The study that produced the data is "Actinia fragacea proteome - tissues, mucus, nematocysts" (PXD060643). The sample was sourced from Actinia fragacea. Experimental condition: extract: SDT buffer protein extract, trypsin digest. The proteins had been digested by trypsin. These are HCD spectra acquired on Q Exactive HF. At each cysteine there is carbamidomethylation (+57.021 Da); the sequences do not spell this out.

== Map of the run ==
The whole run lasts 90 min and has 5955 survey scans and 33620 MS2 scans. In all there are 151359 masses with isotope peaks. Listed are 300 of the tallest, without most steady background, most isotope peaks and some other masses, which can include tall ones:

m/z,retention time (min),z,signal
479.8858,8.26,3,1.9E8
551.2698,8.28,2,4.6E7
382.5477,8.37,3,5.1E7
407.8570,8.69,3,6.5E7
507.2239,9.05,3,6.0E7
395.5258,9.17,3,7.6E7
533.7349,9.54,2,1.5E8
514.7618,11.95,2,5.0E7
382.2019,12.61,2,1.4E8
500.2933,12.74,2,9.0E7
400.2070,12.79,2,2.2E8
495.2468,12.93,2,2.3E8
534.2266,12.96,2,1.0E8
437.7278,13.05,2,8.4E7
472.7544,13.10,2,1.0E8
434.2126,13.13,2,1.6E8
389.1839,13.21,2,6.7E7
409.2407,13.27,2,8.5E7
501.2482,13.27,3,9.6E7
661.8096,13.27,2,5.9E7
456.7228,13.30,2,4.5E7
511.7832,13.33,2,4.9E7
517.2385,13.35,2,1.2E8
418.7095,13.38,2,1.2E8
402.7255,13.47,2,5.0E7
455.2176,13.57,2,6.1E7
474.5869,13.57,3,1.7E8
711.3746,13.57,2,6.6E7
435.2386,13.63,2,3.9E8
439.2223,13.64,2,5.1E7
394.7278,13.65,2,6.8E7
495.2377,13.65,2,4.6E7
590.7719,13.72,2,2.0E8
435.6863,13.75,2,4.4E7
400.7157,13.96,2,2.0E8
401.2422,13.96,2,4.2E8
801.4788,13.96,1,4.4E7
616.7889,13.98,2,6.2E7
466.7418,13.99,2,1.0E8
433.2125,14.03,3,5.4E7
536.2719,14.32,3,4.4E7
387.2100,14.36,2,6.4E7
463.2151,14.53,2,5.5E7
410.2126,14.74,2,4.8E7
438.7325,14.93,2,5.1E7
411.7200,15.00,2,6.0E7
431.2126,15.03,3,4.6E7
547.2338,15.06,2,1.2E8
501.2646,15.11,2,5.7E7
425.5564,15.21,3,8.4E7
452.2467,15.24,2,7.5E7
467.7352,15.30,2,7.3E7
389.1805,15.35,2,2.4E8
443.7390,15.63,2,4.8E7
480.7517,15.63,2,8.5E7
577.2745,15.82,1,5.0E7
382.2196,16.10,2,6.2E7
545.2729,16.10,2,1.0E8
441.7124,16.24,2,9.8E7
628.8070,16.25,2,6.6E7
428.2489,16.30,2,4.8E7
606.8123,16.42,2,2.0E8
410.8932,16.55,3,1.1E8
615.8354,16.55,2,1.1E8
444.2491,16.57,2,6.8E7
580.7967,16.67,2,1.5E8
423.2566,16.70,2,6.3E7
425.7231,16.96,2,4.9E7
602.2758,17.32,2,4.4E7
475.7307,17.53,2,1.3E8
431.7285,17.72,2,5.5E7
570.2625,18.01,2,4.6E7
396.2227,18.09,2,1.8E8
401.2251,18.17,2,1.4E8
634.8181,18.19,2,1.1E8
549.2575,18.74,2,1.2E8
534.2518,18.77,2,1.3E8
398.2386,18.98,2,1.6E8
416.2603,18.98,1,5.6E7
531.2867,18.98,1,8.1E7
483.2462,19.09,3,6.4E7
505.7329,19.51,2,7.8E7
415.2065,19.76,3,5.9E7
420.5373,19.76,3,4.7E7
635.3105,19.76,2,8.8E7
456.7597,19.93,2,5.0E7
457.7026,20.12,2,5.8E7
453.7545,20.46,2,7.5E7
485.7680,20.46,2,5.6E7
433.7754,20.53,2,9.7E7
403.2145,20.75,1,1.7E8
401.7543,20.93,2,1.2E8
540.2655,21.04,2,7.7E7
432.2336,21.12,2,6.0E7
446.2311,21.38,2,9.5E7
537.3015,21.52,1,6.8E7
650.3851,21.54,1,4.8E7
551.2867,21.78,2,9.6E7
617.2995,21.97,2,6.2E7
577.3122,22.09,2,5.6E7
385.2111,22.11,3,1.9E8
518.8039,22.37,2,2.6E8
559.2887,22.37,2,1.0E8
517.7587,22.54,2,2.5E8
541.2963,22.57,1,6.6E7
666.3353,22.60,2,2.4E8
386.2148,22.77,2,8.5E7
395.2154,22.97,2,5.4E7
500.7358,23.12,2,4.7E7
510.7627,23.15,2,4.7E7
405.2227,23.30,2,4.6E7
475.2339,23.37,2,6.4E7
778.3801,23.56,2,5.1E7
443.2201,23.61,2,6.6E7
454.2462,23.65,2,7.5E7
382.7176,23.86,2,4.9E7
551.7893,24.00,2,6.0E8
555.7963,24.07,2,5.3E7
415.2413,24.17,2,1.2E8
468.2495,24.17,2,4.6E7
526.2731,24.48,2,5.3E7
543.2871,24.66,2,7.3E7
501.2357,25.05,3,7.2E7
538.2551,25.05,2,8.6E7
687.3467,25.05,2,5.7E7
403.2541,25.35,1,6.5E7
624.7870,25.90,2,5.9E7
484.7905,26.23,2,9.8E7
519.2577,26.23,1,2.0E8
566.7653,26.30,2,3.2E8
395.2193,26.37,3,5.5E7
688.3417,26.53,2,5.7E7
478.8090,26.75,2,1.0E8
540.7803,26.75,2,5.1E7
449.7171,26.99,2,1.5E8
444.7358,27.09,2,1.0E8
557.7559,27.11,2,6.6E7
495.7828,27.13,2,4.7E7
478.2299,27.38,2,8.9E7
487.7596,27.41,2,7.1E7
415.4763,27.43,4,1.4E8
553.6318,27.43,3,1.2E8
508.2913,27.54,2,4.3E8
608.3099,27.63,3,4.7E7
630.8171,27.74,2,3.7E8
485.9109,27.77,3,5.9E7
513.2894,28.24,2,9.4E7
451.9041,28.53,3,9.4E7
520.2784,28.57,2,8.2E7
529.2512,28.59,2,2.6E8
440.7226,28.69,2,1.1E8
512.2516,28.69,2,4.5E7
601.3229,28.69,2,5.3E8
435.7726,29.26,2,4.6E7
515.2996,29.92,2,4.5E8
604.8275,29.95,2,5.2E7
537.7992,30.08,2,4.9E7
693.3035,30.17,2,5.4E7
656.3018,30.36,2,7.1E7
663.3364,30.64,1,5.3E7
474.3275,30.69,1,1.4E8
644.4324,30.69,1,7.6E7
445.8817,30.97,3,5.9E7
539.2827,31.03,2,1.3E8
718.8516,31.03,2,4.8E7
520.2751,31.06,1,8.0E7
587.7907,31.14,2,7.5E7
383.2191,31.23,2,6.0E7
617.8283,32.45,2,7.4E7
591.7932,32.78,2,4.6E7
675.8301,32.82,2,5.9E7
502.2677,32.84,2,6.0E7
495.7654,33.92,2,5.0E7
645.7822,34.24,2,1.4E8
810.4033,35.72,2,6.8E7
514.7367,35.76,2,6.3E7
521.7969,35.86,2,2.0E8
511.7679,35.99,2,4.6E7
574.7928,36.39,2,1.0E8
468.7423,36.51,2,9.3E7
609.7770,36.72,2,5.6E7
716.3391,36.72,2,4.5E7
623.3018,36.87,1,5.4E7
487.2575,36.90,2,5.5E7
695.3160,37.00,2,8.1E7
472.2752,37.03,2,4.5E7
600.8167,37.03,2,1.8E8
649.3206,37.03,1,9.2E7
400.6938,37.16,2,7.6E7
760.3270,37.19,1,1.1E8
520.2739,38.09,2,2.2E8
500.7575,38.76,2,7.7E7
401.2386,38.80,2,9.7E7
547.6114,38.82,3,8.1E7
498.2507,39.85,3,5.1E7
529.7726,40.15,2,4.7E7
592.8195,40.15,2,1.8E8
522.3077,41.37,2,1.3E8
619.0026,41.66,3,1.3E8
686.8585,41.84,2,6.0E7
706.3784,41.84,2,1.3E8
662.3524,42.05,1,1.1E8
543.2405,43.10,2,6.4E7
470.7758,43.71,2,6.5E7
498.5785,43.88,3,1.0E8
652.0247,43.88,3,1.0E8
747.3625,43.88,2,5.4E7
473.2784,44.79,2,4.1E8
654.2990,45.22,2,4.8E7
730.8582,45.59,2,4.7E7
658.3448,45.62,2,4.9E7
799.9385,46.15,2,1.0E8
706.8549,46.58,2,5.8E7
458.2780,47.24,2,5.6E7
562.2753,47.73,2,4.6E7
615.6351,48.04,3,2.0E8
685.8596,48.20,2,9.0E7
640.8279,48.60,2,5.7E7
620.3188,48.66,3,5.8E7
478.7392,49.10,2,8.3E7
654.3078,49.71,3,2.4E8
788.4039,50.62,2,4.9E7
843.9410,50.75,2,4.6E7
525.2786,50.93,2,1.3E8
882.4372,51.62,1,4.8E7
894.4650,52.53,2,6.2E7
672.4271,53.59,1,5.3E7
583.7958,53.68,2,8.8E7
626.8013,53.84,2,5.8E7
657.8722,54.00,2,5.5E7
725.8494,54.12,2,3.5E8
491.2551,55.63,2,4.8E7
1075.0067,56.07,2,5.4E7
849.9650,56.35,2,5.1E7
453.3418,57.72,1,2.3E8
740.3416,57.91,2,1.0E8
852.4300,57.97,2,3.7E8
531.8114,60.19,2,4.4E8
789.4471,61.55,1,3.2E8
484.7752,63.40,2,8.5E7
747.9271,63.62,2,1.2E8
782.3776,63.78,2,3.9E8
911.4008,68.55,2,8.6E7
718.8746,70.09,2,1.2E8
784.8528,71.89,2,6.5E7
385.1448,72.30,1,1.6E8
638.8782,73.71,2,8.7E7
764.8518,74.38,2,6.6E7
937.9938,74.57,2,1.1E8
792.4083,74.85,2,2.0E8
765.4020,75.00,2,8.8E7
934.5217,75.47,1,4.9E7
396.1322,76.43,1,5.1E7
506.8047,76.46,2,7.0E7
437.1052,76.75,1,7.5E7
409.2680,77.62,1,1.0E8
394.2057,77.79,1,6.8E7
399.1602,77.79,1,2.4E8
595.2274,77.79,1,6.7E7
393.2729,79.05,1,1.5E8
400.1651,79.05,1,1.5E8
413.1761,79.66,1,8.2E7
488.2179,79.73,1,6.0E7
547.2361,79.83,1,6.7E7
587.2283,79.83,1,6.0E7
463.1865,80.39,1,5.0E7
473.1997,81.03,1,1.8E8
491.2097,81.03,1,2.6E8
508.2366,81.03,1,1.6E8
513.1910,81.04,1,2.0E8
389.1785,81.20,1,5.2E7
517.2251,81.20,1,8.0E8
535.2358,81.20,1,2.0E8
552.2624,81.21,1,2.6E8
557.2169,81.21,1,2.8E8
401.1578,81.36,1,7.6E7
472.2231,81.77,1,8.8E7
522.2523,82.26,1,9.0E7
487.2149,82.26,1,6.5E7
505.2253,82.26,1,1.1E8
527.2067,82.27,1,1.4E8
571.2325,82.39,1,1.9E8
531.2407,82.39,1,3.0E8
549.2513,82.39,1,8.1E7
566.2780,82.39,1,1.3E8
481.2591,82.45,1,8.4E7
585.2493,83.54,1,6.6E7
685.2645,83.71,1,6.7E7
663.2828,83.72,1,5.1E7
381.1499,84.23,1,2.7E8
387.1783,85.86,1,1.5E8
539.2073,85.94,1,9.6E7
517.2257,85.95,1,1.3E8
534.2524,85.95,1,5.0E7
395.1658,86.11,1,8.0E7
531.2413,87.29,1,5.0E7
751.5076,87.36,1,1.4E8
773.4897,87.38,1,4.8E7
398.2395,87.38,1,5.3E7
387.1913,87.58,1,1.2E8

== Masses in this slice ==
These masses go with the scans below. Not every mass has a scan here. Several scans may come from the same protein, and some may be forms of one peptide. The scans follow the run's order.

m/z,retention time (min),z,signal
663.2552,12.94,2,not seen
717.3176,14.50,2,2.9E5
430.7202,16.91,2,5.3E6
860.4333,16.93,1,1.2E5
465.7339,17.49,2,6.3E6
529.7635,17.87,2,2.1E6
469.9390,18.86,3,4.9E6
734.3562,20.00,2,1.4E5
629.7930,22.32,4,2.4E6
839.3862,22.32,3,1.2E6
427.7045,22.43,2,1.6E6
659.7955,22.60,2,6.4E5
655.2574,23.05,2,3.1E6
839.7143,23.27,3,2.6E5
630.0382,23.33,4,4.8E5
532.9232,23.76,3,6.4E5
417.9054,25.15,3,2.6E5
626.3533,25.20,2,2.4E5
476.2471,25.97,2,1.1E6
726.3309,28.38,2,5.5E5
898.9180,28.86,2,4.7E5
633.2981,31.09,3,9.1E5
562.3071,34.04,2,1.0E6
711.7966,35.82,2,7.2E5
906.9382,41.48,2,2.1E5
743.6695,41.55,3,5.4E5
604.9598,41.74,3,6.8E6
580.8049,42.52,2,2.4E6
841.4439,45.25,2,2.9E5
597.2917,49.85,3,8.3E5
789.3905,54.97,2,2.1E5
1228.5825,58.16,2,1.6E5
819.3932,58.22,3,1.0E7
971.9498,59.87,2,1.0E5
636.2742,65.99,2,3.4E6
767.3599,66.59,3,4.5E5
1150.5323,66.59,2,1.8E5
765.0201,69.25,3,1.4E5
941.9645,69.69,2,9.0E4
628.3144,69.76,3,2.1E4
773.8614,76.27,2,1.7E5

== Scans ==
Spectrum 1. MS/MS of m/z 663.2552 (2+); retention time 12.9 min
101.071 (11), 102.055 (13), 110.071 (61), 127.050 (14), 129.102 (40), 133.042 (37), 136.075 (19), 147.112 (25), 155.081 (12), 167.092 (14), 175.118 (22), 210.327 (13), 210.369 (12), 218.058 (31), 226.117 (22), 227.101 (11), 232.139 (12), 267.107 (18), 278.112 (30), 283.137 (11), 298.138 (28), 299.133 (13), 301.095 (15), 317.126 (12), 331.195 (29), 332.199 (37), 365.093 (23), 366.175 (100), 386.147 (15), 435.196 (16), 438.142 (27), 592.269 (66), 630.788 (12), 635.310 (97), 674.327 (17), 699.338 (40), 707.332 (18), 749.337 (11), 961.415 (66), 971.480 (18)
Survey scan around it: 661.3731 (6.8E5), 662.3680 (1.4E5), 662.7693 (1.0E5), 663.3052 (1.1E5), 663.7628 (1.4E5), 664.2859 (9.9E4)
Likeliest peptide: CGM(ox)PDVDESGSR (90%)
Fragment matches:
mz,ion
175.118,y1
749.337,y7
961.415,y9
218.058,b2
365.093,b3
317.126,y6-NH3++
301.095,b3-CH4SO
133.042,a1
102.055,E immonium

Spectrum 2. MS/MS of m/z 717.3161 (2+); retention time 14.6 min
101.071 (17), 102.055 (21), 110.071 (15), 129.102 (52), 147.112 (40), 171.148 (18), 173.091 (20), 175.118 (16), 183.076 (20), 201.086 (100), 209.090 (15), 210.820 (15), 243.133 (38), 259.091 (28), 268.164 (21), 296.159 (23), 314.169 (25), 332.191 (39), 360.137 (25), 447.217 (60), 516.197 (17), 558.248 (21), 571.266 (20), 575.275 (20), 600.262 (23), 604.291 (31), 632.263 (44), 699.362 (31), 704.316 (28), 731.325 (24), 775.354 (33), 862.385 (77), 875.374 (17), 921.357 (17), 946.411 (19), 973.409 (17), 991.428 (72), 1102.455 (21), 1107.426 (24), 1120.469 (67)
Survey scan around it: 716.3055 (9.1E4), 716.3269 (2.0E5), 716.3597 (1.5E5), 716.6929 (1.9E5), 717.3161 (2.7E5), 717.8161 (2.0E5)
Likeliest peptide: EAIEESAEQN(deam)GQK (85%)
Fragment matches:
mz,ion
147.112,y1
332.191,y3
447.217,y4
575.275,y5
704.316,y6
775.354,y7
862.385,y8
991.428,y9
1120.469,y10
201.086,b2
314.169,b3
1102.455,b10
129.102,y1-H2O
558.248,y5-NH3
973.409,y9-H2O
183.076,b2-H2O
296.159,b3-H2O
102.055,a1
173.091,a2
243.133,int(IE)
259.091,int(EE)
101.071,Q immonium

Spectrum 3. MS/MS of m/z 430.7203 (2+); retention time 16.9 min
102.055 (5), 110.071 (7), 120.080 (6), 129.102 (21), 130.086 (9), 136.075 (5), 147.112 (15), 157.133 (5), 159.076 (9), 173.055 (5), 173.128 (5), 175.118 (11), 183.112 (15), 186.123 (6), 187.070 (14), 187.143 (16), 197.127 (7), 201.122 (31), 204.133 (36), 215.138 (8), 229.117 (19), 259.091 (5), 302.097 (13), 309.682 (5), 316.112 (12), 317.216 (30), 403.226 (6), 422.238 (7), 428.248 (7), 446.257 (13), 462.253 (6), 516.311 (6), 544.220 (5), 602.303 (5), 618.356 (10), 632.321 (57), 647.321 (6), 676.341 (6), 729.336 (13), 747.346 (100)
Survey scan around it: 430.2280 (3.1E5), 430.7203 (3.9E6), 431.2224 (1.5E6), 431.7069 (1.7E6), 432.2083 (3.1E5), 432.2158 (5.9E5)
Likeliest peptide: IDGEELGK (99%)
Fragment matches:
mz,ion
147.112,y1
204.133,y2
317.216,y3
446.257,y4
632.321,y6
747.346,y7
229.117,b2
544.220,b5
129.102,y1-H2O
130.086,y1-NH3
186.123,y2-H2O
428.248,y4-H2O
729.336,y7-H2O
201.122,a2
159.076,int(GE-CO)
173.055,int(DG)
187.070,int(GE)
259.091,int(EE)
302.097,int(DGE)
316.112,int(GEE)
102.055,E immonium

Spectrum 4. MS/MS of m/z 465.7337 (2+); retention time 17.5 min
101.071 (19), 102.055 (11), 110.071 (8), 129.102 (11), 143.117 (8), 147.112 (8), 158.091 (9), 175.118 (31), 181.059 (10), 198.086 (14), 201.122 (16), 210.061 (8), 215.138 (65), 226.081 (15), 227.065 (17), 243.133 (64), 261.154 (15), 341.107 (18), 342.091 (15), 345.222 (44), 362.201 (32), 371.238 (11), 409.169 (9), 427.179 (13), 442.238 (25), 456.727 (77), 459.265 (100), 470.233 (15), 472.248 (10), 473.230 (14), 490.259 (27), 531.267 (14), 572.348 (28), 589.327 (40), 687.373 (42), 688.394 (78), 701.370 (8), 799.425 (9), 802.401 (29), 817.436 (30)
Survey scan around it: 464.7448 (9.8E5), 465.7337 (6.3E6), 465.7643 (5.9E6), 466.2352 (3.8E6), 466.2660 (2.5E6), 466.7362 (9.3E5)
Likeliest peptide: QDDINGIR (99%)
Fragment matches:
mz,ion
175.118,y1
345.222,y3
459.265,y4
572.348,y5
687.373,y6
802.401,y7
158.091,y1-NH3
442.238,y4-NH3
226.081,b2-H2O
227.065,b2-NH3
341.107,b3-H2O
342.091,b3-NH3
101.071,a1
456.727,parent-H2O++

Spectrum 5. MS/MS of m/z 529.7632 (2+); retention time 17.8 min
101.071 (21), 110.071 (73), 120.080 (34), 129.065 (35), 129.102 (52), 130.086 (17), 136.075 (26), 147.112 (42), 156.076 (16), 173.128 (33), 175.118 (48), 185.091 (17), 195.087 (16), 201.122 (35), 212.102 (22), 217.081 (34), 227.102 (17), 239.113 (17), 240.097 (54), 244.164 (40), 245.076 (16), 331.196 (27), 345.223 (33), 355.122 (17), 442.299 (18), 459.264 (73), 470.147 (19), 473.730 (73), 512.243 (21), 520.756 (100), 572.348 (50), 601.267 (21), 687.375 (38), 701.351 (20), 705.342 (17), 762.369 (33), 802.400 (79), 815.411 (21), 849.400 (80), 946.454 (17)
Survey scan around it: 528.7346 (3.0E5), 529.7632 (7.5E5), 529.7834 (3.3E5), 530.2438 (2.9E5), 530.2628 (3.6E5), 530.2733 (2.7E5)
Compared with scan 4, this peptide measures about 128.06 Da heavier. Shared peaks include that scan's y1, y3, y4, y5, y6 and y7.
Likeliest peptide: QQDDINGIR (99%)
Fragment matches:
mz,ion
175.118,y1
345.223,y3
459.264,y4
572.348,y5
687.375,y6
802.400,y7
239.113,b2-H2O
240.097,b2-NH3
355.122,b3-NH3
470.147,b4-NH3
101.071,a1
520.756,parent-H2O++

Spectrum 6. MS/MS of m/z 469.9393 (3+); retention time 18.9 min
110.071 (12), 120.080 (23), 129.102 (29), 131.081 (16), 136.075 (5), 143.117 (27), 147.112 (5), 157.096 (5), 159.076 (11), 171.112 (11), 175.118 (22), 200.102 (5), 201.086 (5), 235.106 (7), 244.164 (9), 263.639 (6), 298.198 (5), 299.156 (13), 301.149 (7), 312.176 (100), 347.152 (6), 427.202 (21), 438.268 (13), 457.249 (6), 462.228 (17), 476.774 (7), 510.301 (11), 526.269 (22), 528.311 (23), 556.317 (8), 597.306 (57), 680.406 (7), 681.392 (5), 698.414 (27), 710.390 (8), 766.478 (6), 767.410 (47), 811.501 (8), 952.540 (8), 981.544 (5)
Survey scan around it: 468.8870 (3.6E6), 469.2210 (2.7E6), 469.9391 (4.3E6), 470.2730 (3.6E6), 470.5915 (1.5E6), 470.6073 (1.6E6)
Likeliest peptide: KVAQTIGIAVDHR (99%)
Fragment matches:
mz,ion
175.118,y1
312.176,y2
427.202,y3
526.269,y4
263.639,y4++
597.306,y5
299.156,y5++
710.390,y6
767.410,y7
981.544,y9
528.311,b5
698.414,b7
811.501,b8
510.301,b5-H2O
680.406,b7-H2O
681.392,b7-NH3
143.117,int(VA-CO)
171.112,int(VA)
200.102,int(AQ)
301.149,int(AQT)
110.071,H immonium

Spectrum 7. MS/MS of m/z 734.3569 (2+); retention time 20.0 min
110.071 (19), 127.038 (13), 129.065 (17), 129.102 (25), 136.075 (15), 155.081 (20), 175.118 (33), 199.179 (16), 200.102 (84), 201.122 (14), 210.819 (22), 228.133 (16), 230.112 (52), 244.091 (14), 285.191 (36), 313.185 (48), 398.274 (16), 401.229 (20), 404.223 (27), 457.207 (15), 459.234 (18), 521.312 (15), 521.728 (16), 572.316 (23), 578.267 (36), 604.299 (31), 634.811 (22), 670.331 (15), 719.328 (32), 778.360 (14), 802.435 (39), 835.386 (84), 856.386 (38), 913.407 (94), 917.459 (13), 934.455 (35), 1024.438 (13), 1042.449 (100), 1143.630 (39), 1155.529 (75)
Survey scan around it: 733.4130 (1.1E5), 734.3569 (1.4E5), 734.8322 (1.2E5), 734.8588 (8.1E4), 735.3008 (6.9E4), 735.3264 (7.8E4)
Likeliest peptide: GAALLEGHDAEAGTR (99%)
Fragment matches:
mz,ion
175.118,y1
404.223,y4
604.299,y6
719.328,y7
856.386,y8
913.407,y9
457.207,y9++
1042.449,y10
521.728,y10++
1155.529,y11
578.267,y11++
634.811,y12++
670.331,y13++
129.065,b2
200.102,b3
313.185,b4
1024.438,y10-H2O
285.191,a4
230.112,int(AGT)
110.071,H immonium

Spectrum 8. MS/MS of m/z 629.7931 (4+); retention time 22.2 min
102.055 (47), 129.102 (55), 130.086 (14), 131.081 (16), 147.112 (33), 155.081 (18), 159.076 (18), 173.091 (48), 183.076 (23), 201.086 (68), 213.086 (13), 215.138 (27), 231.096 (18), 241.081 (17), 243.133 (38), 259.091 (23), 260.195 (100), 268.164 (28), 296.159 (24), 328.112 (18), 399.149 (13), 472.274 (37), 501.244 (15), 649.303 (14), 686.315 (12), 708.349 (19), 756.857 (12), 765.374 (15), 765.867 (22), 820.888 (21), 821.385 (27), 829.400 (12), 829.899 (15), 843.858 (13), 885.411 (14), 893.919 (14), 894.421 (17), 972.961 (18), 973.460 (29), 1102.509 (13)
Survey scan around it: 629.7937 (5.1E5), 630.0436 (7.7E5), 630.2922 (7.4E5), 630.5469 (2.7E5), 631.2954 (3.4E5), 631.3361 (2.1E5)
Likeliest peptide: EAIEESAEQNGQKEDEEKPDLK (90%)
Fragment matches:
mz,ion
147.112,y1
260.195,y2
472.274,y4
708.349,y12++
765.374,y13++
829.400,y14++
893.919,y15++
972.961,y17++
201.086,b2
129.102,y1-H2O
130.086,y1-NH3
756.857,y13-NH3++
820.888,y14-NH3++
885.411,y15-NH3++
183.076,b2-H2O
296.159,b3-H2O
102.055,a1
173.091,a2
131.081,int(SA-CO)
159.076,int(SA)
213.086,int(PD)
215.138,int(IE-CO)
231.096,int(EE-CO)
241.081,int(EE-H2O)
243.133,int(IE)
259.091,int(EE)
821.385,y14-NH3++ 13C
829.899,y14++ 13C
894.421,y15++ 13C
973.460,y17++ 13C

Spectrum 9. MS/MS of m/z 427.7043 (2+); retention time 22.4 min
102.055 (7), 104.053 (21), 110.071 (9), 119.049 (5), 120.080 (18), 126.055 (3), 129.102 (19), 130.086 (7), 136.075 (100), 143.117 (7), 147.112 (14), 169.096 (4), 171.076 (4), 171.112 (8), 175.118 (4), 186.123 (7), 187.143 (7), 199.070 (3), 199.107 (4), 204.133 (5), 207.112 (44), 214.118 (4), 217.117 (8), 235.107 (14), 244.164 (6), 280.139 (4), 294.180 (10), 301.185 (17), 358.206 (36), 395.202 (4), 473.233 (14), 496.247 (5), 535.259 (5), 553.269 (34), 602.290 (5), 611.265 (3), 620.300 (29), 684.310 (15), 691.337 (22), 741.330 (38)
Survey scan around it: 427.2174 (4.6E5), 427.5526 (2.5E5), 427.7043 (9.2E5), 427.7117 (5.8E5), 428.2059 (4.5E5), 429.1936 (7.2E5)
Likeliest peptide: YAFDGPGK (99%)
Fragment matches:
mz,ion
147.112,y1
204.133,y2
301.185,y3
358.206,y4
473.233,y5
620.300,y6
691.337,y7
235.107,b2
129.102,y1-H2O
130.086,y1-NH3
186.123,y2-H2O
602.290,y6-H2O
207.112,a2
120.080,F immonium
136.075,Y immonium

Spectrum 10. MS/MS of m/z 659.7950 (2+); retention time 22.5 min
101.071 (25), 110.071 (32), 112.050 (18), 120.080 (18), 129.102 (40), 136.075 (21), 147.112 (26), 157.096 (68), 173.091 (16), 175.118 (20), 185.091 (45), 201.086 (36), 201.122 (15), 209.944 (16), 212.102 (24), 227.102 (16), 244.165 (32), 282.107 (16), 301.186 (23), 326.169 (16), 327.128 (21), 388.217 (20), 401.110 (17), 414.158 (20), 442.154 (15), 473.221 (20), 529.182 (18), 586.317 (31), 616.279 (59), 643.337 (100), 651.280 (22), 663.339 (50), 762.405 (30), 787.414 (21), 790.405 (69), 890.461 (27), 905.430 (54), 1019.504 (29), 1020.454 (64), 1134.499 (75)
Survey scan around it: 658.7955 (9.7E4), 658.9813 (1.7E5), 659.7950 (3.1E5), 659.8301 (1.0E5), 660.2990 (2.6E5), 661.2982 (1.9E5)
Likeliest peptide: SPNDDFGPTSGPK (99%)
Fragment matches:
mz,ion
147.112,y1
244.165,y2
301.186,y3
388.217,y4
586.317,y6
643.337,y7
790.405,y8
905.430,y9
1020.454,y10
1134.499,y11
616.279,y12++
185.091,b2
414.158,b4
529.182,b5
129.102,y1-H2O
282.107,b3-NH3
157.096,a2
651.280,parent-NH3++
212.102,int(PN)
327.128,int(PND)
442.154,int(PNDD)
120.080,F immonium

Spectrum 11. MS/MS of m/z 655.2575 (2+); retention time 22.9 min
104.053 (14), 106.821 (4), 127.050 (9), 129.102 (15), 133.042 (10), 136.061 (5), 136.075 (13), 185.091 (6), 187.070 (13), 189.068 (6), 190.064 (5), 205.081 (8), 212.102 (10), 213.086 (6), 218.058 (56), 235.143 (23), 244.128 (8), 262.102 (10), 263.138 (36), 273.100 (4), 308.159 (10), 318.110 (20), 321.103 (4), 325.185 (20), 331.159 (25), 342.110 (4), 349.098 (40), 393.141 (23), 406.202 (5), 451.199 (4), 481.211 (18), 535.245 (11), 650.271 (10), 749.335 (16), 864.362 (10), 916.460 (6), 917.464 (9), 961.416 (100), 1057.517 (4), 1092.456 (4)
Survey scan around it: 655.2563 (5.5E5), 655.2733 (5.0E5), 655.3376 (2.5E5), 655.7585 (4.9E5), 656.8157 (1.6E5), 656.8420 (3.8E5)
Relative to scan 1, this peptide measures about 16.00 Da lighter. Shared peaks include that scan's b2, y7 and y9. Moved by the same mass: scan 1's b3 to 349.098.
Likeliest peptide: CGMPDVDESGSR (99%)
Fragment matches:
mz,ion
406.202,y4
535.245,y5
650.271,y6
749.335,y7
864.362,y8
961.416,y9
481.211,y9++
1092.456,y10
218.058,b2
349.098,b3
133.042,a1
190.064,a2
321.103,a3
185.091,int(PD-CO)
189.068,int(GM)
213.086,int(PD)
104.053,M immonium

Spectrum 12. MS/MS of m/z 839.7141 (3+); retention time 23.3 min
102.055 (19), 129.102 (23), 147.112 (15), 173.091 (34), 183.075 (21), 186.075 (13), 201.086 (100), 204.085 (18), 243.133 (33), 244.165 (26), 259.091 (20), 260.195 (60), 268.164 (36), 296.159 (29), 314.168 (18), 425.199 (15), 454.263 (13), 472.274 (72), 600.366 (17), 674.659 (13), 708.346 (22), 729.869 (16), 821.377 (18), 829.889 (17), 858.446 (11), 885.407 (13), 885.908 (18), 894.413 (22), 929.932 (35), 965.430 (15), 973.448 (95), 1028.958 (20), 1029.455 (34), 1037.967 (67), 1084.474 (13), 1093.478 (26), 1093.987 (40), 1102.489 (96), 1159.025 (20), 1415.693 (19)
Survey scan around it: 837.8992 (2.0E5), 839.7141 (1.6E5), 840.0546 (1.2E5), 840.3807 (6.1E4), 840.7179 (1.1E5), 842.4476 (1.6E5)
Against scan 8, the neutral mass is about 0.98 Da heavier. Shared peaks include scan 8's b2, y1, y2, y4 and y12++. Moved by the same mass, divided by the ion's charge: scan 8's y14++ to 829.889, y15++ to 894.413, y17++ to 973.448.
Likeliest peptide: EAIEESAEQN(deam)GQKEDEEKPDLK (95%)
Fragment matches:
mz,ion
147.112,y1
260.195,y2
472.274,y4
600.366,y5
858.446,y7
1415.693,y12
708.346,y12++
829.889,y14++
894.413,y15++
929.932,y16++
973.448,y17++
1037.967,y18++
1102.489,y19++
1159.025,y20++
201.086,b2
314.168,b3
129.102,y1-H2O
454.263,y4-H2O
821.377,y14-NH3++
885.407,y15-H2O++
885.908,y15-NH3++
1028.958,y18-H2O++
1029.455,y18-NH3++
1093.478,y19-H2O++
183.075,b2-H2O
296.159,b3-H2O
425.199,b4-H2O
102.055,a1
173.091,a2
243.133,int(IE)
259.091,int(EE)
1093.987,y19-H2O++ 13C

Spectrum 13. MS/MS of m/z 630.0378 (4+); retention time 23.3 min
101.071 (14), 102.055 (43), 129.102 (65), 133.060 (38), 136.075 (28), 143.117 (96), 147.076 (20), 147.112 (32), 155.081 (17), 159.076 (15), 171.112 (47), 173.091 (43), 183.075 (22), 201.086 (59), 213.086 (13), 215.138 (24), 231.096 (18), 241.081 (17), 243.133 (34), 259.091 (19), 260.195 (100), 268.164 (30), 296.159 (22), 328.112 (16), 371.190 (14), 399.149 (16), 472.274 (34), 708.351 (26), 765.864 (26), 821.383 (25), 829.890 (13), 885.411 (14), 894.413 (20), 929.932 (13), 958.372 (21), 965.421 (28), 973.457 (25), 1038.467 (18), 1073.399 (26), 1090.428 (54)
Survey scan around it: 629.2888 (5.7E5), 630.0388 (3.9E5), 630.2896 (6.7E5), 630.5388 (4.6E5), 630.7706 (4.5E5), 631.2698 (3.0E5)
Same neutral mass as scan 12, at another charge and at about the same time. Shared peaks include scan 12's b2, y1, y2, y4, y12++, y14++, y15++ and y16++.
Likeliest peptide: EAIEESAEQN(deam)GQKEDEEKPDLK (90%)
Fragment matches:
mz,ion
147.112,y1
260.195,y2
472.274,y4
708.351,y12++
765.864,y13++
829.890,y14++
894.413,y15++
929.932,y16++
201.086,b2
129.102,y1-H2O
821.383,y14-NH3++
885.411,y15-H2O++
183.075,b2-H2O
296.159,b3-H2O
102.055,a1
173.091,a2
159.076,int(SA)
213.086,int(PD)
215.138,int(IE-CO)
231.096,int(EE-CO)
241.081,int(EE-H2O)
243.133,int(IE)
259.091,int(EE)
101.071,Q immonium

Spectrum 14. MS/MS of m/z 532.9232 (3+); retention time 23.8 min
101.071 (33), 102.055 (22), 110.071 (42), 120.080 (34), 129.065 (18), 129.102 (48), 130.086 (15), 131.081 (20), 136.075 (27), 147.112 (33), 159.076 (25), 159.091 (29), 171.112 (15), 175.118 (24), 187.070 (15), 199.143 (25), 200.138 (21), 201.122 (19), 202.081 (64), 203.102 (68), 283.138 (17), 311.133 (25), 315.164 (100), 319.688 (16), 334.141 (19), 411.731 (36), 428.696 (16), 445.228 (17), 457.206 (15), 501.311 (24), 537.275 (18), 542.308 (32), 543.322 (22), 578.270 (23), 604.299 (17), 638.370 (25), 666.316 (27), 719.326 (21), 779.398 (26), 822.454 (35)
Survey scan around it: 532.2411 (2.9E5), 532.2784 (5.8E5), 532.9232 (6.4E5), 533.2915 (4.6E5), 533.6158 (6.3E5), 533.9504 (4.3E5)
Against scan 7, the neutral mass is about 129.05 Da heavier. The peaks in common include scan 7's y1, y6, y7, y9++ and y11++.
Likeliest peptide: EGAALLEGHDAEAGTR (90%)
Fragment matches:
mz,ion
175.118,y1
604.299,y6
719.326,y7
428.696,y8++
457.206,y9++
578.270,y11++
187.070,b2
311.133,b4-H2O
102.055,a1
159.076,a2
110.071,H immonium

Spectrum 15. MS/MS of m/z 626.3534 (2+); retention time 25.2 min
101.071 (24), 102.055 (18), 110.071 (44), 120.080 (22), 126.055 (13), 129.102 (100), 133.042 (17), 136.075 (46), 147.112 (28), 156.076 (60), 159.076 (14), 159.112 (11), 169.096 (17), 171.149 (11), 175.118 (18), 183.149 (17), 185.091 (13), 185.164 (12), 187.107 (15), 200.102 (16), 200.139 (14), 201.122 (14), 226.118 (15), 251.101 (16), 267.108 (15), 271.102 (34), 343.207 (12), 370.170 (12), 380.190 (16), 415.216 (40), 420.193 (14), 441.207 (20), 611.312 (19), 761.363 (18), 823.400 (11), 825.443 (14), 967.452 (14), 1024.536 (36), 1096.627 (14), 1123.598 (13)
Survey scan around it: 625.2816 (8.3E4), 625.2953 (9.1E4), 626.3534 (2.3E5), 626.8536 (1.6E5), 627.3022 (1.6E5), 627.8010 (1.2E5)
Against scan 6, the neutral mass is about 156.10 Da lighter. Moved by the same mass: that scan's y2 to 156.076 (y1 here), y3 to 271.102 (y2 here), y4 to 370.170 (y3 here), y5 to 441.207 (y4 here), y7 to 611.312 (y6 here).
Likeliest peptide: KVAQTIGIAVDH (99%)
Fragment matches:
mz,ion
156.076,y1
271.102,y2
370.170,y3
441.207,y4
611.312,y6
825.443,y8
1024.536,y10
1123.598,y11
1096.627,b11
101.071,Q immonium
110.071,H immonium

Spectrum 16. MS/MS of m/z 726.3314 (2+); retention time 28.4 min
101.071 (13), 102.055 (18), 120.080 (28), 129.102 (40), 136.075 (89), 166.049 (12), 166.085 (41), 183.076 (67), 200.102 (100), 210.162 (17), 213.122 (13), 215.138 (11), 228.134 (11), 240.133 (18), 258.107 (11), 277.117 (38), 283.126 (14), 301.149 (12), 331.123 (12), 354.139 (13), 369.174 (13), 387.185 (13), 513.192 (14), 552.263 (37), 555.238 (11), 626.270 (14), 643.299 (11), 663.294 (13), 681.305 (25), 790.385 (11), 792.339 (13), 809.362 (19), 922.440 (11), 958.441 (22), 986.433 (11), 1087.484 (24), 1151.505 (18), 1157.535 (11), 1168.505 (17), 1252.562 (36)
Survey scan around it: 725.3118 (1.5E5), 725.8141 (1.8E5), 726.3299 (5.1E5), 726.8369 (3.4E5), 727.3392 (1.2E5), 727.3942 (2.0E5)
Likeliest peptide: AQTDNLQEKEEF (99%)
Fragment matches:
mz,ion
166.085,y1
552.263,y4
681.305,y5
809.362,y6
922.440,y7
1151.505,y9
1252.562,y10
200.102,b2
301.149,b3
643.299,b6
1157.535,b10
277.117,y2-H2O
663.294,y5-H2O
792.339,y6-NH3
183.076,b2-NH3
513.192,b5-NH3
626.270,b6-NH3
228.134,int(NL)
258.107,int(QE)
331.123,int(TDN)
369.174,int(EKE-H2O)
387.185,int(EKE)
101.071,Q immonium
102.055,E immonium
120.080,F immonium

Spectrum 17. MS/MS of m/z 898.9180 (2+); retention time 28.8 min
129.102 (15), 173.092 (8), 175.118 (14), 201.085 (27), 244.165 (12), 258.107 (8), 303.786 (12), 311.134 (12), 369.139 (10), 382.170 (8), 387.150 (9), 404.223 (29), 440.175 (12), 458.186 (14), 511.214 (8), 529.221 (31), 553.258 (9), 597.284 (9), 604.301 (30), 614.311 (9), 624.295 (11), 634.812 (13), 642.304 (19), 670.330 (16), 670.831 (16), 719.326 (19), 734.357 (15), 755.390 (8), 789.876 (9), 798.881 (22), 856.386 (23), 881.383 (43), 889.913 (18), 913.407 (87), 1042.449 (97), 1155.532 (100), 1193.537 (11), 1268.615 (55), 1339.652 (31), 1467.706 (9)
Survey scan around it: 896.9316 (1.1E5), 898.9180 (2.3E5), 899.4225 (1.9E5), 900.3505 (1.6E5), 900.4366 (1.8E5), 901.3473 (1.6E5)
Compared with scan 14, the neutral mass is about 200.07 Da heavier. The peaks in common include scan 14's y1, y6 and y7. Moved by the same mass: scan 14's b2 to 387.150 (b4 here).
Likeliest peptide: AEEGAALLEGHDAEAGTR (99%)
Fragment matches:
mz,ion
175.118,y1
404.223,y4
604.301,y6
719.326,y7
856.386,y8
913.407,y9
1042.449,y10
1155.532,y11
1268.615,y12
634.812,y12++
1339.652,y13
670.330,y13++
1467.706,y15
734.357,y15++
798.881,y16++
201.085,b2
387.150,b4
458.186,b5
529.221,b6
642.304,b7
755.390,b8
1193.537,b12
789.876,y16-H2O++
369.139,b4-H2O
440.175,b5-H2O
511.214,b6-H2O
624.295,b7-H2O
173.092,a2
614.311,a7
889.913,parent-H2O++
258.107,int(EGA)
670.831,y13++ 13C

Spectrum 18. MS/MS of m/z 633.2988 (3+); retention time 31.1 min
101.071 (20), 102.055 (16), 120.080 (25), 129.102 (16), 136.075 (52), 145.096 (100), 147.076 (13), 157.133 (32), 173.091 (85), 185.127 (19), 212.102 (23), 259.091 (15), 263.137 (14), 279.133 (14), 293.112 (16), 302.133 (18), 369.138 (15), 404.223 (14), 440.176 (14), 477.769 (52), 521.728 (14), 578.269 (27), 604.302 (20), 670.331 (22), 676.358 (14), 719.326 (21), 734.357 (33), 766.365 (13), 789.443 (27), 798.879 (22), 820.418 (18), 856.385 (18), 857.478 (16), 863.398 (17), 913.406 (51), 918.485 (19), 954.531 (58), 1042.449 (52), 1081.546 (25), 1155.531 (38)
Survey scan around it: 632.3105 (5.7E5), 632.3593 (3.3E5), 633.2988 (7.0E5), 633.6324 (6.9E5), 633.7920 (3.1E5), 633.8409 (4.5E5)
Relative to scan 17, the neutral mass is about 101.05 Da heavier. Shared peaks include that scan's y7, y8, y9, y10, y11, y13++, y15++ and y16++. Shifted by that mass: that scan's b2 to 302.133 (b3 here).
Likeliest peptide: TAEEGAALLEGHDAEAGTR (99%)
Fragment matches:
mz,ion
404.223,y4
604.302,y6
719.326,y7
856.385,y8
913.406,y9
1042.449,y10
521.728,y10++
1155.531,y11
578.269,y11++
670.331,y13++
734.357,y15++
798.879,y16++
863.398,y17++
173.091,b2
302.133,b3
145.096,a2
157.133,int(AL-CO)
185.127,int(AL)
259.091,int(EE)
102.055,E immonium

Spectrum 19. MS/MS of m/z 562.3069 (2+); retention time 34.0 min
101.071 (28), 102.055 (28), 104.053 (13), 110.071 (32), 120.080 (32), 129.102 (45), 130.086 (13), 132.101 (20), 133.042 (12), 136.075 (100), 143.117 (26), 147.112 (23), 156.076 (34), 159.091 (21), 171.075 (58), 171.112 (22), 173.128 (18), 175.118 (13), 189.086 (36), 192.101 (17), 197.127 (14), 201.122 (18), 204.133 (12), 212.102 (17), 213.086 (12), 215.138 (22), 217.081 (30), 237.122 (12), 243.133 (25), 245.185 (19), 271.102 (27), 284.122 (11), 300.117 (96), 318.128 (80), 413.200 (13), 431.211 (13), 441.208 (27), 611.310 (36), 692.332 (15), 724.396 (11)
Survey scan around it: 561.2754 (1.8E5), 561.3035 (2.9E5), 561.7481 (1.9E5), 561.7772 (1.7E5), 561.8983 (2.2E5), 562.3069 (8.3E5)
Relative to scan 15, this peptide measures about 128.09 Da lighter. Shared peaks include scan 15's y1, y2, y4 and y6.
Likeliest peptide: VAQTIGIAVDH (99%)
Fragment matches:
mz,ion
156.076,y1
271.102,y2
441.208,y4
611.310,y6
724.396,y7
171.112,b2
143.117,a2
101.071,Q immonium
110.071,H immonium

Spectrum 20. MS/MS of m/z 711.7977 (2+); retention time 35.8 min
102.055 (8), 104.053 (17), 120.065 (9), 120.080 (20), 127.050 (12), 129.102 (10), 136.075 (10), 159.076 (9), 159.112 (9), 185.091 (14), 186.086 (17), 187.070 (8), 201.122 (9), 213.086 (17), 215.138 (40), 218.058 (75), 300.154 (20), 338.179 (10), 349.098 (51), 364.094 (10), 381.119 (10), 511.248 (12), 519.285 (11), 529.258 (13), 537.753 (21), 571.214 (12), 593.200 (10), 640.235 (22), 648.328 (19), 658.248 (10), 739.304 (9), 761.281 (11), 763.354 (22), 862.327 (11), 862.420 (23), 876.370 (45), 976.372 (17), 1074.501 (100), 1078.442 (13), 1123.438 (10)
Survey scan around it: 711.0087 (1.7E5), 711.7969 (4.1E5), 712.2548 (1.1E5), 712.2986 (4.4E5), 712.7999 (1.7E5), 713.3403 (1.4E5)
Compared with scan 11, the neutral mass is about 113.08 Da heavier. Shared peaks include scan 11's b2 and b3. Moved by the same mass: scan 11's y4 to 519.285 (y5 here), y5 to 648.328 (y6 here), y6 to 763.354 (y7 here), y7 to 862.420 (y8 here), y9 to 1074.501 (y10 here).
Likeliest peptide: CGMPDVDESGSRI (99%)
Fragment matches:
mz,ion
519.285,y5
648.328,y6
763.354,y7
862.420,y8
1074.501,y10
537.753,y10++
218.058,b2
349.098,b3
185.091,int(PD-CO)
213.086,int(PD)
102.055,E immonium
104.053,M immonium

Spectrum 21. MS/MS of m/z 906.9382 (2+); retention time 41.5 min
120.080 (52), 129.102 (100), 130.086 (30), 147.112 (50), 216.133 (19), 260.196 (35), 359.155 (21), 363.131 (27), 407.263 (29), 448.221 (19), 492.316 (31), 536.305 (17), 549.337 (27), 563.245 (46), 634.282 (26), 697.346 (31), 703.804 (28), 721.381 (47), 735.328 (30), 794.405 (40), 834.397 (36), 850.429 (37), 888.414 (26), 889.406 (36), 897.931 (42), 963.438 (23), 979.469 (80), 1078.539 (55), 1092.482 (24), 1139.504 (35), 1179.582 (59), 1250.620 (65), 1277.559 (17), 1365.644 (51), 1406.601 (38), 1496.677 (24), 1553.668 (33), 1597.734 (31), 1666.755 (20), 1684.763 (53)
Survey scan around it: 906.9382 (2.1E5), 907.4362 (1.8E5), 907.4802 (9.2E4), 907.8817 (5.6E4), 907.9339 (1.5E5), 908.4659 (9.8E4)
Likeliest peptide: no reliable match

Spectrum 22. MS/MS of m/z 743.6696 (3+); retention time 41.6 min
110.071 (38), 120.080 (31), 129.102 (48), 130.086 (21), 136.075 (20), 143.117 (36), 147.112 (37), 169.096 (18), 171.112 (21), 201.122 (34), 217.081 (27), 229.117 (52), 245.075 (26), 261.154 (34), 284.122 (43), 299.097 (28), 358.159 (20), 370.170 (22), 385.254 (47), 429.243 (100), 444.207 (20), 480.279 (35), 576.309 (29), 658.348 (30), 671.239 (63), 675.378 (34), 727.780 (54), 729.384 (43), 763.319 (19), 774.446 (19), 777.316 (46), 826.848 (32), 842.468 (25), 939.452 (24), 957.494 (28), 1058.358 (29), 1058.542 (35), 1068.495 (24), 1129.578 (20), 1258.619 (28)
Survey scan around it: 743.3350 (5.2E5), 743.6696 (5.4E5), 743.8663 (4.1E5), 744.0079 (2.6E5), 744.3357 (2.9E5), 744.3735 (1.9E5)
Likeliest peptide: DESYHECHPADLVVFPANK picked at isotope +1 (99%)
Fragment matches:
mz,ion
147.112,y1
261.154,y2
429.243,y4
576.309,y5
675.378,y6
774.446,y7
245.075,b2
1058.358,b8
671.239,b11++
727.780,b12++
777.316,b13++
826.848,b14++
129.102,y1-H2O
130.086,y1-NH3
658.348,y6-NH3
217.081,a2
169.096,int(PA)
201.122,int(DL-CO)
229.117,int(DL)
284.122,int(PAD)
110.071,H immonium
120.080,F immonium
136.075,Y immonium

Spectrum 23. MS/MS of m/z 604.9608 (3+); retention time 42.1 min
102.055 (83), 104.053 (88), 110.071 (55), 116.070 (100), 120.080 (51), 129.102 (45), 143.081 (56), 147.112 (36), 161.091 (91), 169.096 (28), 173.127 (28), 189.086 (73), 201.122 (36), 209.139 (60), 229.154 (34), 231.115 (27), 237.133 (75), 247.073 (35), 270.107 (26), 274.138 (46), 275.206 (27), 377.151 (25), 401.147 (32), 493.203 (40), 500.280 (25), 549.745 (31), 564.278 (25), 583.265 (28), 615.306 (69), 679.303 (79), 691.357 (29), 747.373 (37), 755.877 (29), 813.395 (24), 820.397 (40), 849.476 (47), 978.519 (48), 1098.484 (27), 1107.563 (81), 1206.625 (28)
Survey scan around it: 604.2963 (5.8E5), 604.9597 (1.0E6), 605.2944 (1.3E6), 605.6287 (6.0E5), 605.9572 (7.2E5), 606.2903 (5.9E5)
Likeliest peptide: no reliable match

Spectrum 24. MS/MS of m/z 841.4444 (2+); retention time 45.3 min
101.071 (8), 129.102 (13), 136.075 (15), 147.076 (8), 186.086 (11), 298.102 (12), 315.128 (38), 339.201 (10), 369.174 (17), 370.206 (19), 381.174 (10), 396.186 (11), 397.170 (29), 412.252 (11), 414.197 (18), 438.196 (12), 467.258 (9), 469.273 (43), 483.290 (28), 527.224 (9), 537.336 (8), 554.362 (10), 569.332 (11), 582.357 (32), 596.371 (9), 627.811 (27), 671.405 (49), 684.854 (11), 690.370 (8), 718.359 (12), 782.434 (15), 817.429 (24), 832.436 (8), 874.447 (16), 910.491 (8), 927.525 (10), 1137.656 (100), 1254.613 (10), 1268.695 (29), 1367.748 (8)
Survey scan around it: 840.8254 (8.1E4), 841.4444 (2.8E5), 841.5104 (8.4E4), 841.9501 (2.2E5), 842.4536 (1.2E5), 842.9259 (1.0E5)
Likeliest peptide: QGEVMPIQQPSVQIK (90%)
Fragment matches:
mz,ion
671.405,y6
927.525,y8
1137.656,y10
569.332,y10++
1268.695,y11
186.086,b2
315.128,b3
414.197,b4
129.102,y1-H2O
782.434,y7-NH3
910.491,y8-NH3
298.102,b3-NH3
396.186,b4-H2O
397.170,b4-NH3
527.224,b5-H2O
101.071,a1
832.436,parent-H2O++
339.201,int(PIQ)
370.206,int(IQQ)
467.258,int(PIQQ)

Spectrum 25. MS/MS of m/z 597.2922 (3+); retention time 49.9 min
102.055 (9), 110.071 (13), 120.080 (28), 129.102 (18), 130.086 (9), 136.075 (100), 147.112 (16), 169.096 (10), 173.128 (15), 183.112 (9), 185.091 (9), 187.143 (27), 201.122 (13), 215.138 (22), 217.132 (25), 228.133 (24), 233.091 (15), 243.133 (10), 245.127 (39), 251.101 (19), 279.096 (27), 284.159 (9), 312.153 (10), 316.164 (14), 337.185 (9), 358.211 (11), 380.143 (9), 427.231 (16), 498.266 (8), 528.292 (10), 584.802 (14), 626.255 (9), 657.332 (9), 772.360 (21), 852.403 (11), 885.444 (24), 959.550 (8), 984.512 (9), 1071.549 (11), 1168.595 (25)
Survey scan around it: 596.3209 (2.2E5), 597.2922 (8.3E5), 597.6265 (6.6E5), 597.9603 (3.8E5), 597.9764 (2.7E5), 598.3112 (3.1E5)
Likeliest peptide: YDTIEPSVIDEHMLK (99%)
Fragment matches:
mz,ion
147.112,y1
528.292,y4
657.332,y5
772.360,y6
885.444,y7
984.512,y8
1071.549,y9
1168.595,y10
584.802,y10++
279.096,b2
380.143,b3
129.102,y1-H2O
130.086,y1-NH3
251.101,a2
185.091,int(PS)
187.143,int(TI-CO)
215.138,int(TI)
243.133,int(IE)
284.159,int(PSV)
102.055,E immonium
110.071,H immonium
136.075,Y immonium

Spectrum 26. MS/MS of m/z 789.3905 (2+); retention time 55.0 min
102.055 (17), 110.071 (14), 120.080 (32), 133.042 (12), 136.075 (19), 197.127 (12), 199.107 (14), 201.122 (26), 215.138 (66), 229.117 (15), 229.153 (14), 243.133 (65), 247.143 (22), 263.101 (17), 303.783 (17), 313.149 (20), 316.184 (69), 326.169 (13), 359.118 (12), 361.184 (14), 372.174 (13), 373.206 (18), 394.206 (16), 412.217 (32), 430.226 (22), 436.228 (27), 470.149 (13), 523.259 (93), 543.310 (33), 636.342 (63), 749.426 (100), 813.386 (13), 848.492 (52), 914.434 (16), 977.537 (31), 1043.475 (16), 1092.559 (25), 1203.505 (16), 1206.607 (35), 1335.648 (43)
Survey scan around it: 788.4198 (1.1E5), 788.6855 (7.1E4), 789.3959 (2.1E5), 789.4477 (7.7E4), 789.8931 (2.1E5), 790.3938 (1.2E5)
Likeliest peptide: IEENDEVLISGFGR (99%)
Fragment matches:
mz,ion
436.228,y4
523.259,y5
636.342,y6
749.426,y7
848.492,y8
977.537,y9
1092.559,y10
1206.607,y11
1335.648,y12
243.133,b2
372.174,b3
215.138,a2
201.122,int(IS)
229.117,int(EV)
359.118,int(END)
102.055,E immonium
120.080,F immonium

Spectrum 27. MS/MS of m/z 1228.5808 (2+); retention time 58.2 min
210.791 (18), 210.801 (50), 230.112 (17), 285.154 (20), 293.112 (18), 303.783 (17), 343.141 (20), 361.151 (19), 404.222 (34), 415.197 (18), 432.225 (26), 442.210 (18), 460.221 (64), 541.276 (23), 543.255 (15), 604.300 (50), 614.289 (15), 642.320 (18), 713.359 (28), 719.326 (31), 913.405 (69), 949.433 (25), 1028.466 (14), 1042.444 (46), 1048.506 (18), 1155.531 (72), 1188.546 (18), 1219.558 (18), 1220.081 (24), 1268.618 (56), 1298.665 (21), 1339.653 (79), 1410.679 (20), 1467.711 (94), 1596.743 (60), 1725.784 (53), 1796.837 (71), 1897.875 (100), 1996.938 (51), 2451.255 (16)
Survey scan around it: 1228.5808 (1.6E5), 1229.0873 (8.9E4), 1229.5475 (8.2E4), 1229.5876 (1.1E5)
Against scan 18, the neutral mass is about 558.27 Da heavier. The peaks in common include scan 18's y4, y6, y7, y9, y10 and y11.
Likeliest peptide: AGTMVVTAEEGAALLEGHDAEAGTR (99%)
Fragment matches:
mz,ion
404.222,y4
604.300,y6
719.326,y7
913.405,y9
1042.444,y10
1155.531,y11
1268.618,y12
1339.653,y13
1410.679,y14
1467.711,y15
1596.743,y16
1725.784,y17
1796.837,y18
1897.875,y19
949.433,y19++
1996.938,y20
1048.506,y21++
230.112,b3
361.151,b4
460.221,b5
1188.546,b13
343.141,b4-H2O
442.210,b5-H2O
541.276,b6-H2O
642.320,b7-H2O
713.359,b8-H2O
1028.466,b11-H2O
432.225,a5
1219.558,parent-H2O++
1220.081,parent-NH3++

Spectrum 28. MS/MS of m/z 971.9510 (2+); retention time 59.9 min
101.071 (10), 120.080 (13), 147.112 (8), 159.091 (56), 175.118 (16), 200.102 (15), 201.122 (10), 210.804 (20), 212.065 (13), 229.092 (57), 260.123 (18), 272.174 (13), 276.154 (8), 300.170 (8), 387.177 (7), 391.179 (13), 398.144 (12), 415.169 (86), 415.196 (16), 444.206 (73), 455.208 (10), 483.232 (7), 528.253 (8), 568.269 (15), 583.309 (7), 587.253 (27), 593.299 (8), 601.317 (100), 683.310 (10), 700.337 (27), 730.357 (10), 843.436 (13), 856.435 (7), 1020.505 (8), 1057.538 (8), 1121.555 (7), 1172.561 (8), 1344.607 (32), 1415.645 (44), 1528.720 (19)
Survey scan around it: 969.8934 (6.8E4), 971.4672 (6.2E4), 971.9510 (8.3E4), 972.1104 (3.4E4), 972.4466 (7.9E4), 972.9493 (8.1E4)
Likeliest peptide: NNWIAGDDVDLEPIDEK (99%)
Fragment matches:
mz,ion
147.112,y1
276.154,y2
391.179,y3
601.317,y5
730.357,y6
843.436,y7
1057.538,y9
1172.561,y10
1344.607,y12
1415.645,y13
1528.720,y14
229.092,b2
415.169,b3
528.253,b4
583.309,y5-H2O
212.065,b2-NH3
398.144,b3-NH3
387.177,a3
272.174,int(WI-CO)
300.170,int(WI)
455.208,int(DLEP)
159.091,W immonium

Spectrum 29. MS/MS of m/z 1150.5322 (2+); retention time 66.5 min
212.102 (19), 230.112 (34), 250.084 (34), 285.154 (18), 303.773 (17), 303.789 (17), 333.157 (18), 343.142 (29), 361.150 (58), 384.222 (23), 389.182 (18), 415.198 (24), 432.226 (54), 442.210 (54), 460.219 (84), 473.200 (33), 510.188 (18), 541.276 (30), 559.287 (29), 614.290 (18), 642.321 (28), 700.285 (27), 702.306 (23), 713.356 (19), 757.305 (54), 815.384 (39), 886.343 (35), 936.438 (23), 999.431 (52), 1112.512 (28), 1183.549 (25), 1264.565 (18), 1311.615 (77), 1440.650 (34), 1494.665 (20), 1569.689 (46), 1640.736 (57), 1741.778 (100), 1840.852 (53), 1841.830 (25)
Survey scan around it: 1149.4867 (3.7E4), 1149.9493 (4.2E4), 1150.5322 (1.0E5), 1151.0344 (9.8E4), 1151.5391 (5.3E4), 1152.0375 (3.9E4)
Relative to scan 27, this peptide measures about 156.10 Da lighter. Recurring here: that scan's b3, b4 and b5. Moved by the same mass: scan 27's y9 to 757.305 (y8 here), y10 to 886.343 (y9 here), y11 to 999.431 (y10 here), y12 to 1112.512 (y11 here), y13 to 1183.549 (y12 here).
Likeliest peptide: AGTMVVTAEEGAALLEGHDAEAGT (99%)
Fragment matches:
mz,ion
700.285,y7
757.305,y8
886.343,y9
999.431,y10
1112.512,y11
1183.549,y12
1311.615,y14
1440.650,y15
1569.689,y16
1640.736,y17
1741.778,y18
1840.852,y19
230.112,b3
361.150,b4
460.219,b5
559.287,b6
212.102,b3-H2O
343.142,b4-H2O
442.210,b5-H2O
541.276,b6-H2O
642.321,b7-H2O
713.356,b8-H2O
333.157,a4
432.226,a5
389.182,int(GTMV)

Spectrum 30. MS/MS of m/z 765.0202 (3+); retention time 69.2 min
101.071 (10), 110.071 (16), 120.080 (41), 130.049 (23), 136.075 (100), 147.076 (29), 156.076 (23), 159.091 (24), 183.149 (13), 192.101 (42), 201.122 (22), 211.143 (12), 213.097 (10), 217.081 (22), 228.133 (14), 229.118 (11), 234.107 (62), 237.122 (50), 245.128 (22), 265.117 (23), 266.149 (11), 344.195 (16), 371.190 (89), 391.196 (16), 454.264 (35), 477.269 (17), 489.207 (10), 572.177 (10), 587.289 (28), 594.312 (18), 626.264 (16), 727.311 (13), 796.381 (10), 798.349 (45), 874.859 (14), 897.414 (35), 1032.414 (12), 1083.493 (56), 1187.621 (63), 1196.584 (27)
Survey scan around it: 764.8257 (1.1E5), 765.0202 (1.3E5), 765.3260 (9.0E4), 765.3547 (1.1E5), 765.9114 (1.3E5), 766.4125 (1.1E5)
Likeliest peptide: YTDGTSSGTNLLWVATHEFGH (99%)
Fragment matches:
mz,ion
156.076,y1
213.097,y2
489.207,y4
626.264,y5
727.311,y6
798.349,y7
897.414,y8
1083.493,y9
1196.584,y10
265.117,b2
237.122,a2
217.081,int(TD)
228.133,int(NL)
110.071,H immonium
120.080,F immonium
136.075,Y immonium
159.091,W immonium

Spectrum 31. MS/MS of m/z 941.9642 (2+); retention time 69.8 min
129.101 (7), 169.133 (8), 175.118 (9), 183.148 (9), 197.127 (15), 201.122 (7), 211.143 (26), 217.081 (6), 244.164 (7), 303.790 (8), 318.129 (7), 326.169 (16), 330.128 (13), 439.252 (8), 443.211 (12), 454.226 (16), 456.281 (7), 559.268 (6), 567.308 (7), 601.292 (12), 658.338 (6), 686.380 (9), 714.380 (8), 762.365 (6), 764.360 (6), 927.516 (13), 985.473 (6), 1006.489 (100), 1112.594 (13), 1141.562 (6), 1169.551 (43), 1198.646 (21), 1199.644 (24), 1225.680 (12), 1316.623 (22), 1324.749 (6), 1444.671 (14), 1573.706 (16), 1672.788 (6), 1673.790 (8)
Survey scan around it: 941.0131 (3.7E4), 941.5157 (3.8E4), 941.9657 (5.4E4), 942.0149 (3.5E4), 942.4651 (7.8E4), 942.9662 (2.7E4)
Likeliest peptide: LPVEQFYPFGSLTNDR (99%)
Fragment matches:
mz,ion
175.118,y1
762.365,y7
1006.489,y9
1169.551,y10
1316.623,y11
1444.671,y12
1573.706,y13
1672.788,y14
211.143,b2
439.252,b4
567.308,b5
714.380,b6
601.292,y5-NH3
183.148,a2
686.380,a6
169.133,int(PV-CO)
197.127,int(PV)
201.122,int(SL)
326.169,int(PVE)
454.226,int(PVEQ)
764.360,int(PVEQFY)
1673.790,y14 13C

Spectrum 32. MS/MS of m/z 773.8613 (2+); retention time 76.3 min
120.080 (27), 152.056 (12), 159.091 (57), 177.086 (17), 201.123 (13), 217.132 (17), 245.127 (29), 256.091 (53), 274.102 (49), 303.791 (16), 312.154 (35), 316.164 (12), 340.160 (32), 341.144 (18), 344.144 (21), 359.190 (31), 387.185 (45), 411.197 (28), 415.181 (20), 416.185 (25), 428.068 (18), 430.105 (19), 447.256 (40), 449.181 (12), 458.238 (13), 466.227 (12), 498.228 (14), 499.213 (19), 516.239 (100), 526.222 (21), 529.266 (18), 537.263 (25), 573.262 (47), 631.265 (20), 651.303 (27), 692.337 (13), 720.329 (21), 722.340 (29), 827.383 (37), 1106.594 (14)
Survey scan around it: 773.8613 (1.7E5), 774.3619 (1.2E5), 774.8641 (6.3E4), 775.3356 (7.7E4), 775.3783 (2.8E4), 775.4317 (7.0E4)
Likeliest peptide: DTGLWFPVDPGANAS (99%)
Fragment matches:
mz,ion
177.086,y2
516.239,y6
631.265,y7
827.383,y9
274.102,b3
387.185,b4
573.262,b5
720.329,b6
498.228,y6-H2O
499.213,y6-NH3
256.091,b3-H2O
359.190,a4
692.337,a6
217.132,int(FP-CO)
245.127,int(FP)
312.154,int(PVD)
340.160,int(PGAN)
341.144,int(DPGA)
411.197,int(PGANA)
458.238,int(TGLW)
466.227,int(PVDPG)
537.263,int(PVDPGA)
120.080,F immonium
159.091,W immonium

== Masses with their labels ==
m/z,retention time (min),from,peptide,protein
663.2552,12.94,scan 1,CGM(ox)PDVDESGSR,a variant or close relative of Hatching enzyme-like (A0A6P8HNG7)
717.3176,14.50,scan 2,EAIEESAEQN(deam)GQK,HIV Tat-specific factor 1-like (A0A6P8IJX9)
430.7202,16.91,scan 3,IDGEELGK,HIV Tat-specific factor 1-like (A0A6P8IJX9)
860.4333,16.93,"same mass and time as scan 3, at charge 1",IDGEELGK,HIV Tat-specific factor 1-like (A0A6P8IJX9)
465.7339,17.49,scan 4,QDDINGIR,Hatching enzyme-like (A0A6P8HNG7)
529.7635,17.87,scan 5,QQDDINGIR,Hatching enzyme-like (A0A6P8HNG7)
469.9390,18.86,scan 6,KVAQTIGIAVDHR,60S ribosomal protein L13 (A0A6P8I3C7)
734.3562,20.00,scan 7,GAALLEGHDAEAGTR,HIV Tat-specific factor 1-like (A0A6P8IJX9)
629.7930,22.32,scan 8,EAIEESAEQNGQKEDEEKPDLK,HIV Tat-specific factor 1-like (A0A6P8IJX9)
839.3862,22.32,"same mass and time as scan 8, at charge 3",EAIEESAEQNGQKEDEEKPDLK,HIV Tat-specific factor 1-like (A0A6P8IJX9)
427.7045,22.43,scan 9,YAFDGPGK,Hatching enzyme-like (A0A6P8HNG7)
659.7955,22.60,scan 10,SPNDDFGPTSGPK,Lipoxygenase homology domain-containing protein 1-like (A0A6P8J4E4)
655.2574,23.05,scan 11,CGMPDVDESGSR,a variant or close relative of Hatching enzyme-like (A0A6P8HNG7)
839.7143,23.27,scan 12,EAIEESAEQN(deam)GQKEDEEKPDLK,HIV Tat-specific factor 1-like (A0A6P8IJX9)
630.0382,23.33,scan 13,EAIEESAEQN(deam)GQKEDEEKPDLK,HIV Tat-specific factor 1-like (A0A6P8IJX9)
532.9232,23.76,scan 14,EGAALLEGHDAEAGTR,HIV Tat-specific factor 1-like (A0A6P8IJX9)
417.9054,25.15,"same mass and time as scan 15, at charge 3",KVAQTIGIAVDH,60S ribosomal protein L13 (A0A6P8I3C7)
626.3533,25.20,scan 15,KVAQTIGIAVDH,60S ribosomal protein L13 (A0A6P8I3C7)
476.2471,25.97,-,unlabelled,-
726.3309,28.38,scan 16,AQTDNLQEKEEF,HIV Tat-specific factor 1-like (A0A6P8IJX9)
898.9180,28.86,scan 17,AEEGAALLEGHDAEAGTR,HIV Tat-specific factor 1-like (A0A6P8IJX9)
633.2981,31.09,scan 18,TAEEGAALLEGHDAEAGTR,HIV Tat-specific factor 1-like (A0A6P8IJX9)
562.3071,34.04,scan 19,VAQTIGIAVDH,60S ribosomal protein L13 (A0A6P8I3C7)
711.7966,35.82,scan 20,CGMPDVDESGSRI,a variant or close relative of Hatching enzyme-like (A0A6P8HNG7)
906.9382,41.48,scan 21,unlabelled,-
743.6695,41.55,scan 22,DESYHECHPADLVVFPANK picked at isotope +1,D-lactate dehydrogenase (cytochrome) (A0A6P8GY31)
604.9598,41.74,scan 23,unlabelled,-
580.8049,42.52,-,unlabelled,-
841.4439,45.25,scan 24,QGEVMPIQQPSVQIK,60S ribosomal protein L13 (A0A6P8I3C7)
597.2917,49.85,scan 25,YDTIEPSVIDEHMLK,Dynein regulatory complex subunit 3 (A0A6P8HES2)
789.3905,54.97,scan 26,IEENDEVLISGFGR,Small ribosomal subunit protein uS12 (A0A6P8GYN9)
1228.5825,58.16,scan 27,AGTMVVTAEEGAALLEGHDAEAGTR,HIV Tat-specific factor 1-like (A0A6P8IJX9)
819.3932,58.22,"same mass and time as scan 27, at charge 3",AGTMVVTAEEGAALLEGHDAEAGTR,HIV Tat-specific factor 1-like (A0A6P8IJX9)
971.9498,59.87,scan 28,NNWIAGDDVDLEPIDEK,Lipoxygenase homology domain-containing protein 1-like (A0A6P8J4E4)
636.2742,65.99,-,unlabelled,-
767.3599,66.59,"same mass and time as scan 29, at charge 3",AGTMVVTAEEGAALLEGHDAEAGT,HIV Tat-specific factor 1-like (A0A6P8IJX9)
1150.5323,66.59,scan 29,AGTMVVTAEEGAALLEGHDAEAGT,HIV Tat-specific factor 1-like (A0A6P8IJX9)
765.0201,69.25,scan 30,YTDGTSSGTNLLWVATHEFGH,Hatching enzyme-like (A0A6P8HNG7)
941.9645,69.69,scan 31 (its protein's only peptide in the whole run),LPVEQFYPFGSLTNDR,Protein mesh-like (A0A6P8JA75) (rests on one peptide)
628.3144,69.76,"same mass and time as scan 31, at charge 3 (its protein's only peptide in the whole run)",LPVEQFYPFGSLTNDR,Protein mesh-like (A0A6P8JA75) (rests on one peptide)
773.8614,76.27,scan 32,DTGLWFPVDPGANAS,D-lactate dehydrogenase (cytochrome) (A0A6P8GY31)

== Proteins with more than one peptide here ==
- Scans 1, 4, 5, 9, 11, 20 and 30: 6 peptides of Hatching enzyme-like (LOC116291179, A0A6P8HNG7, Actinia tenebrosa) or of its close relatives.
- Scans 2, 3, 7, 8, 12, 13, 14, 16, 17, 18, 27 and 29: 10 peptides of HIV Tat-specific factor 1-like (LOC116301984, A0A6P8IJX9, Actinia tenebrosa). These scans cover residues 76-83, 86-97, 120-144 and 152-173 of its 202 residues.
- Scans 6, 15, 19 and 24: 4 peptides of 60S ribosomal protein L13 (LOC116297837, A0A6P8I3C7, Actinia tenebrosa). These scans cover residues 89-101 and 151-165 of its 211 residues.
- Scans 10 and 28: 2 peptides of Lipoxygenase homology domain-containing protein 1-like (LOC116308302, A0A6P8J4E4, Actinia tenebrosa). These scans cover residues 87-99 and 1043-1059 of its 2472 residues.
- Scans 22 and 32: 2 peptides of D-lactate dehydrogenase (cytochrome) (LOC116286728, A0A6P8GY31, Actinia tenebrosa). These scans cover residues 68-86 and 160-174 of its 360 residues.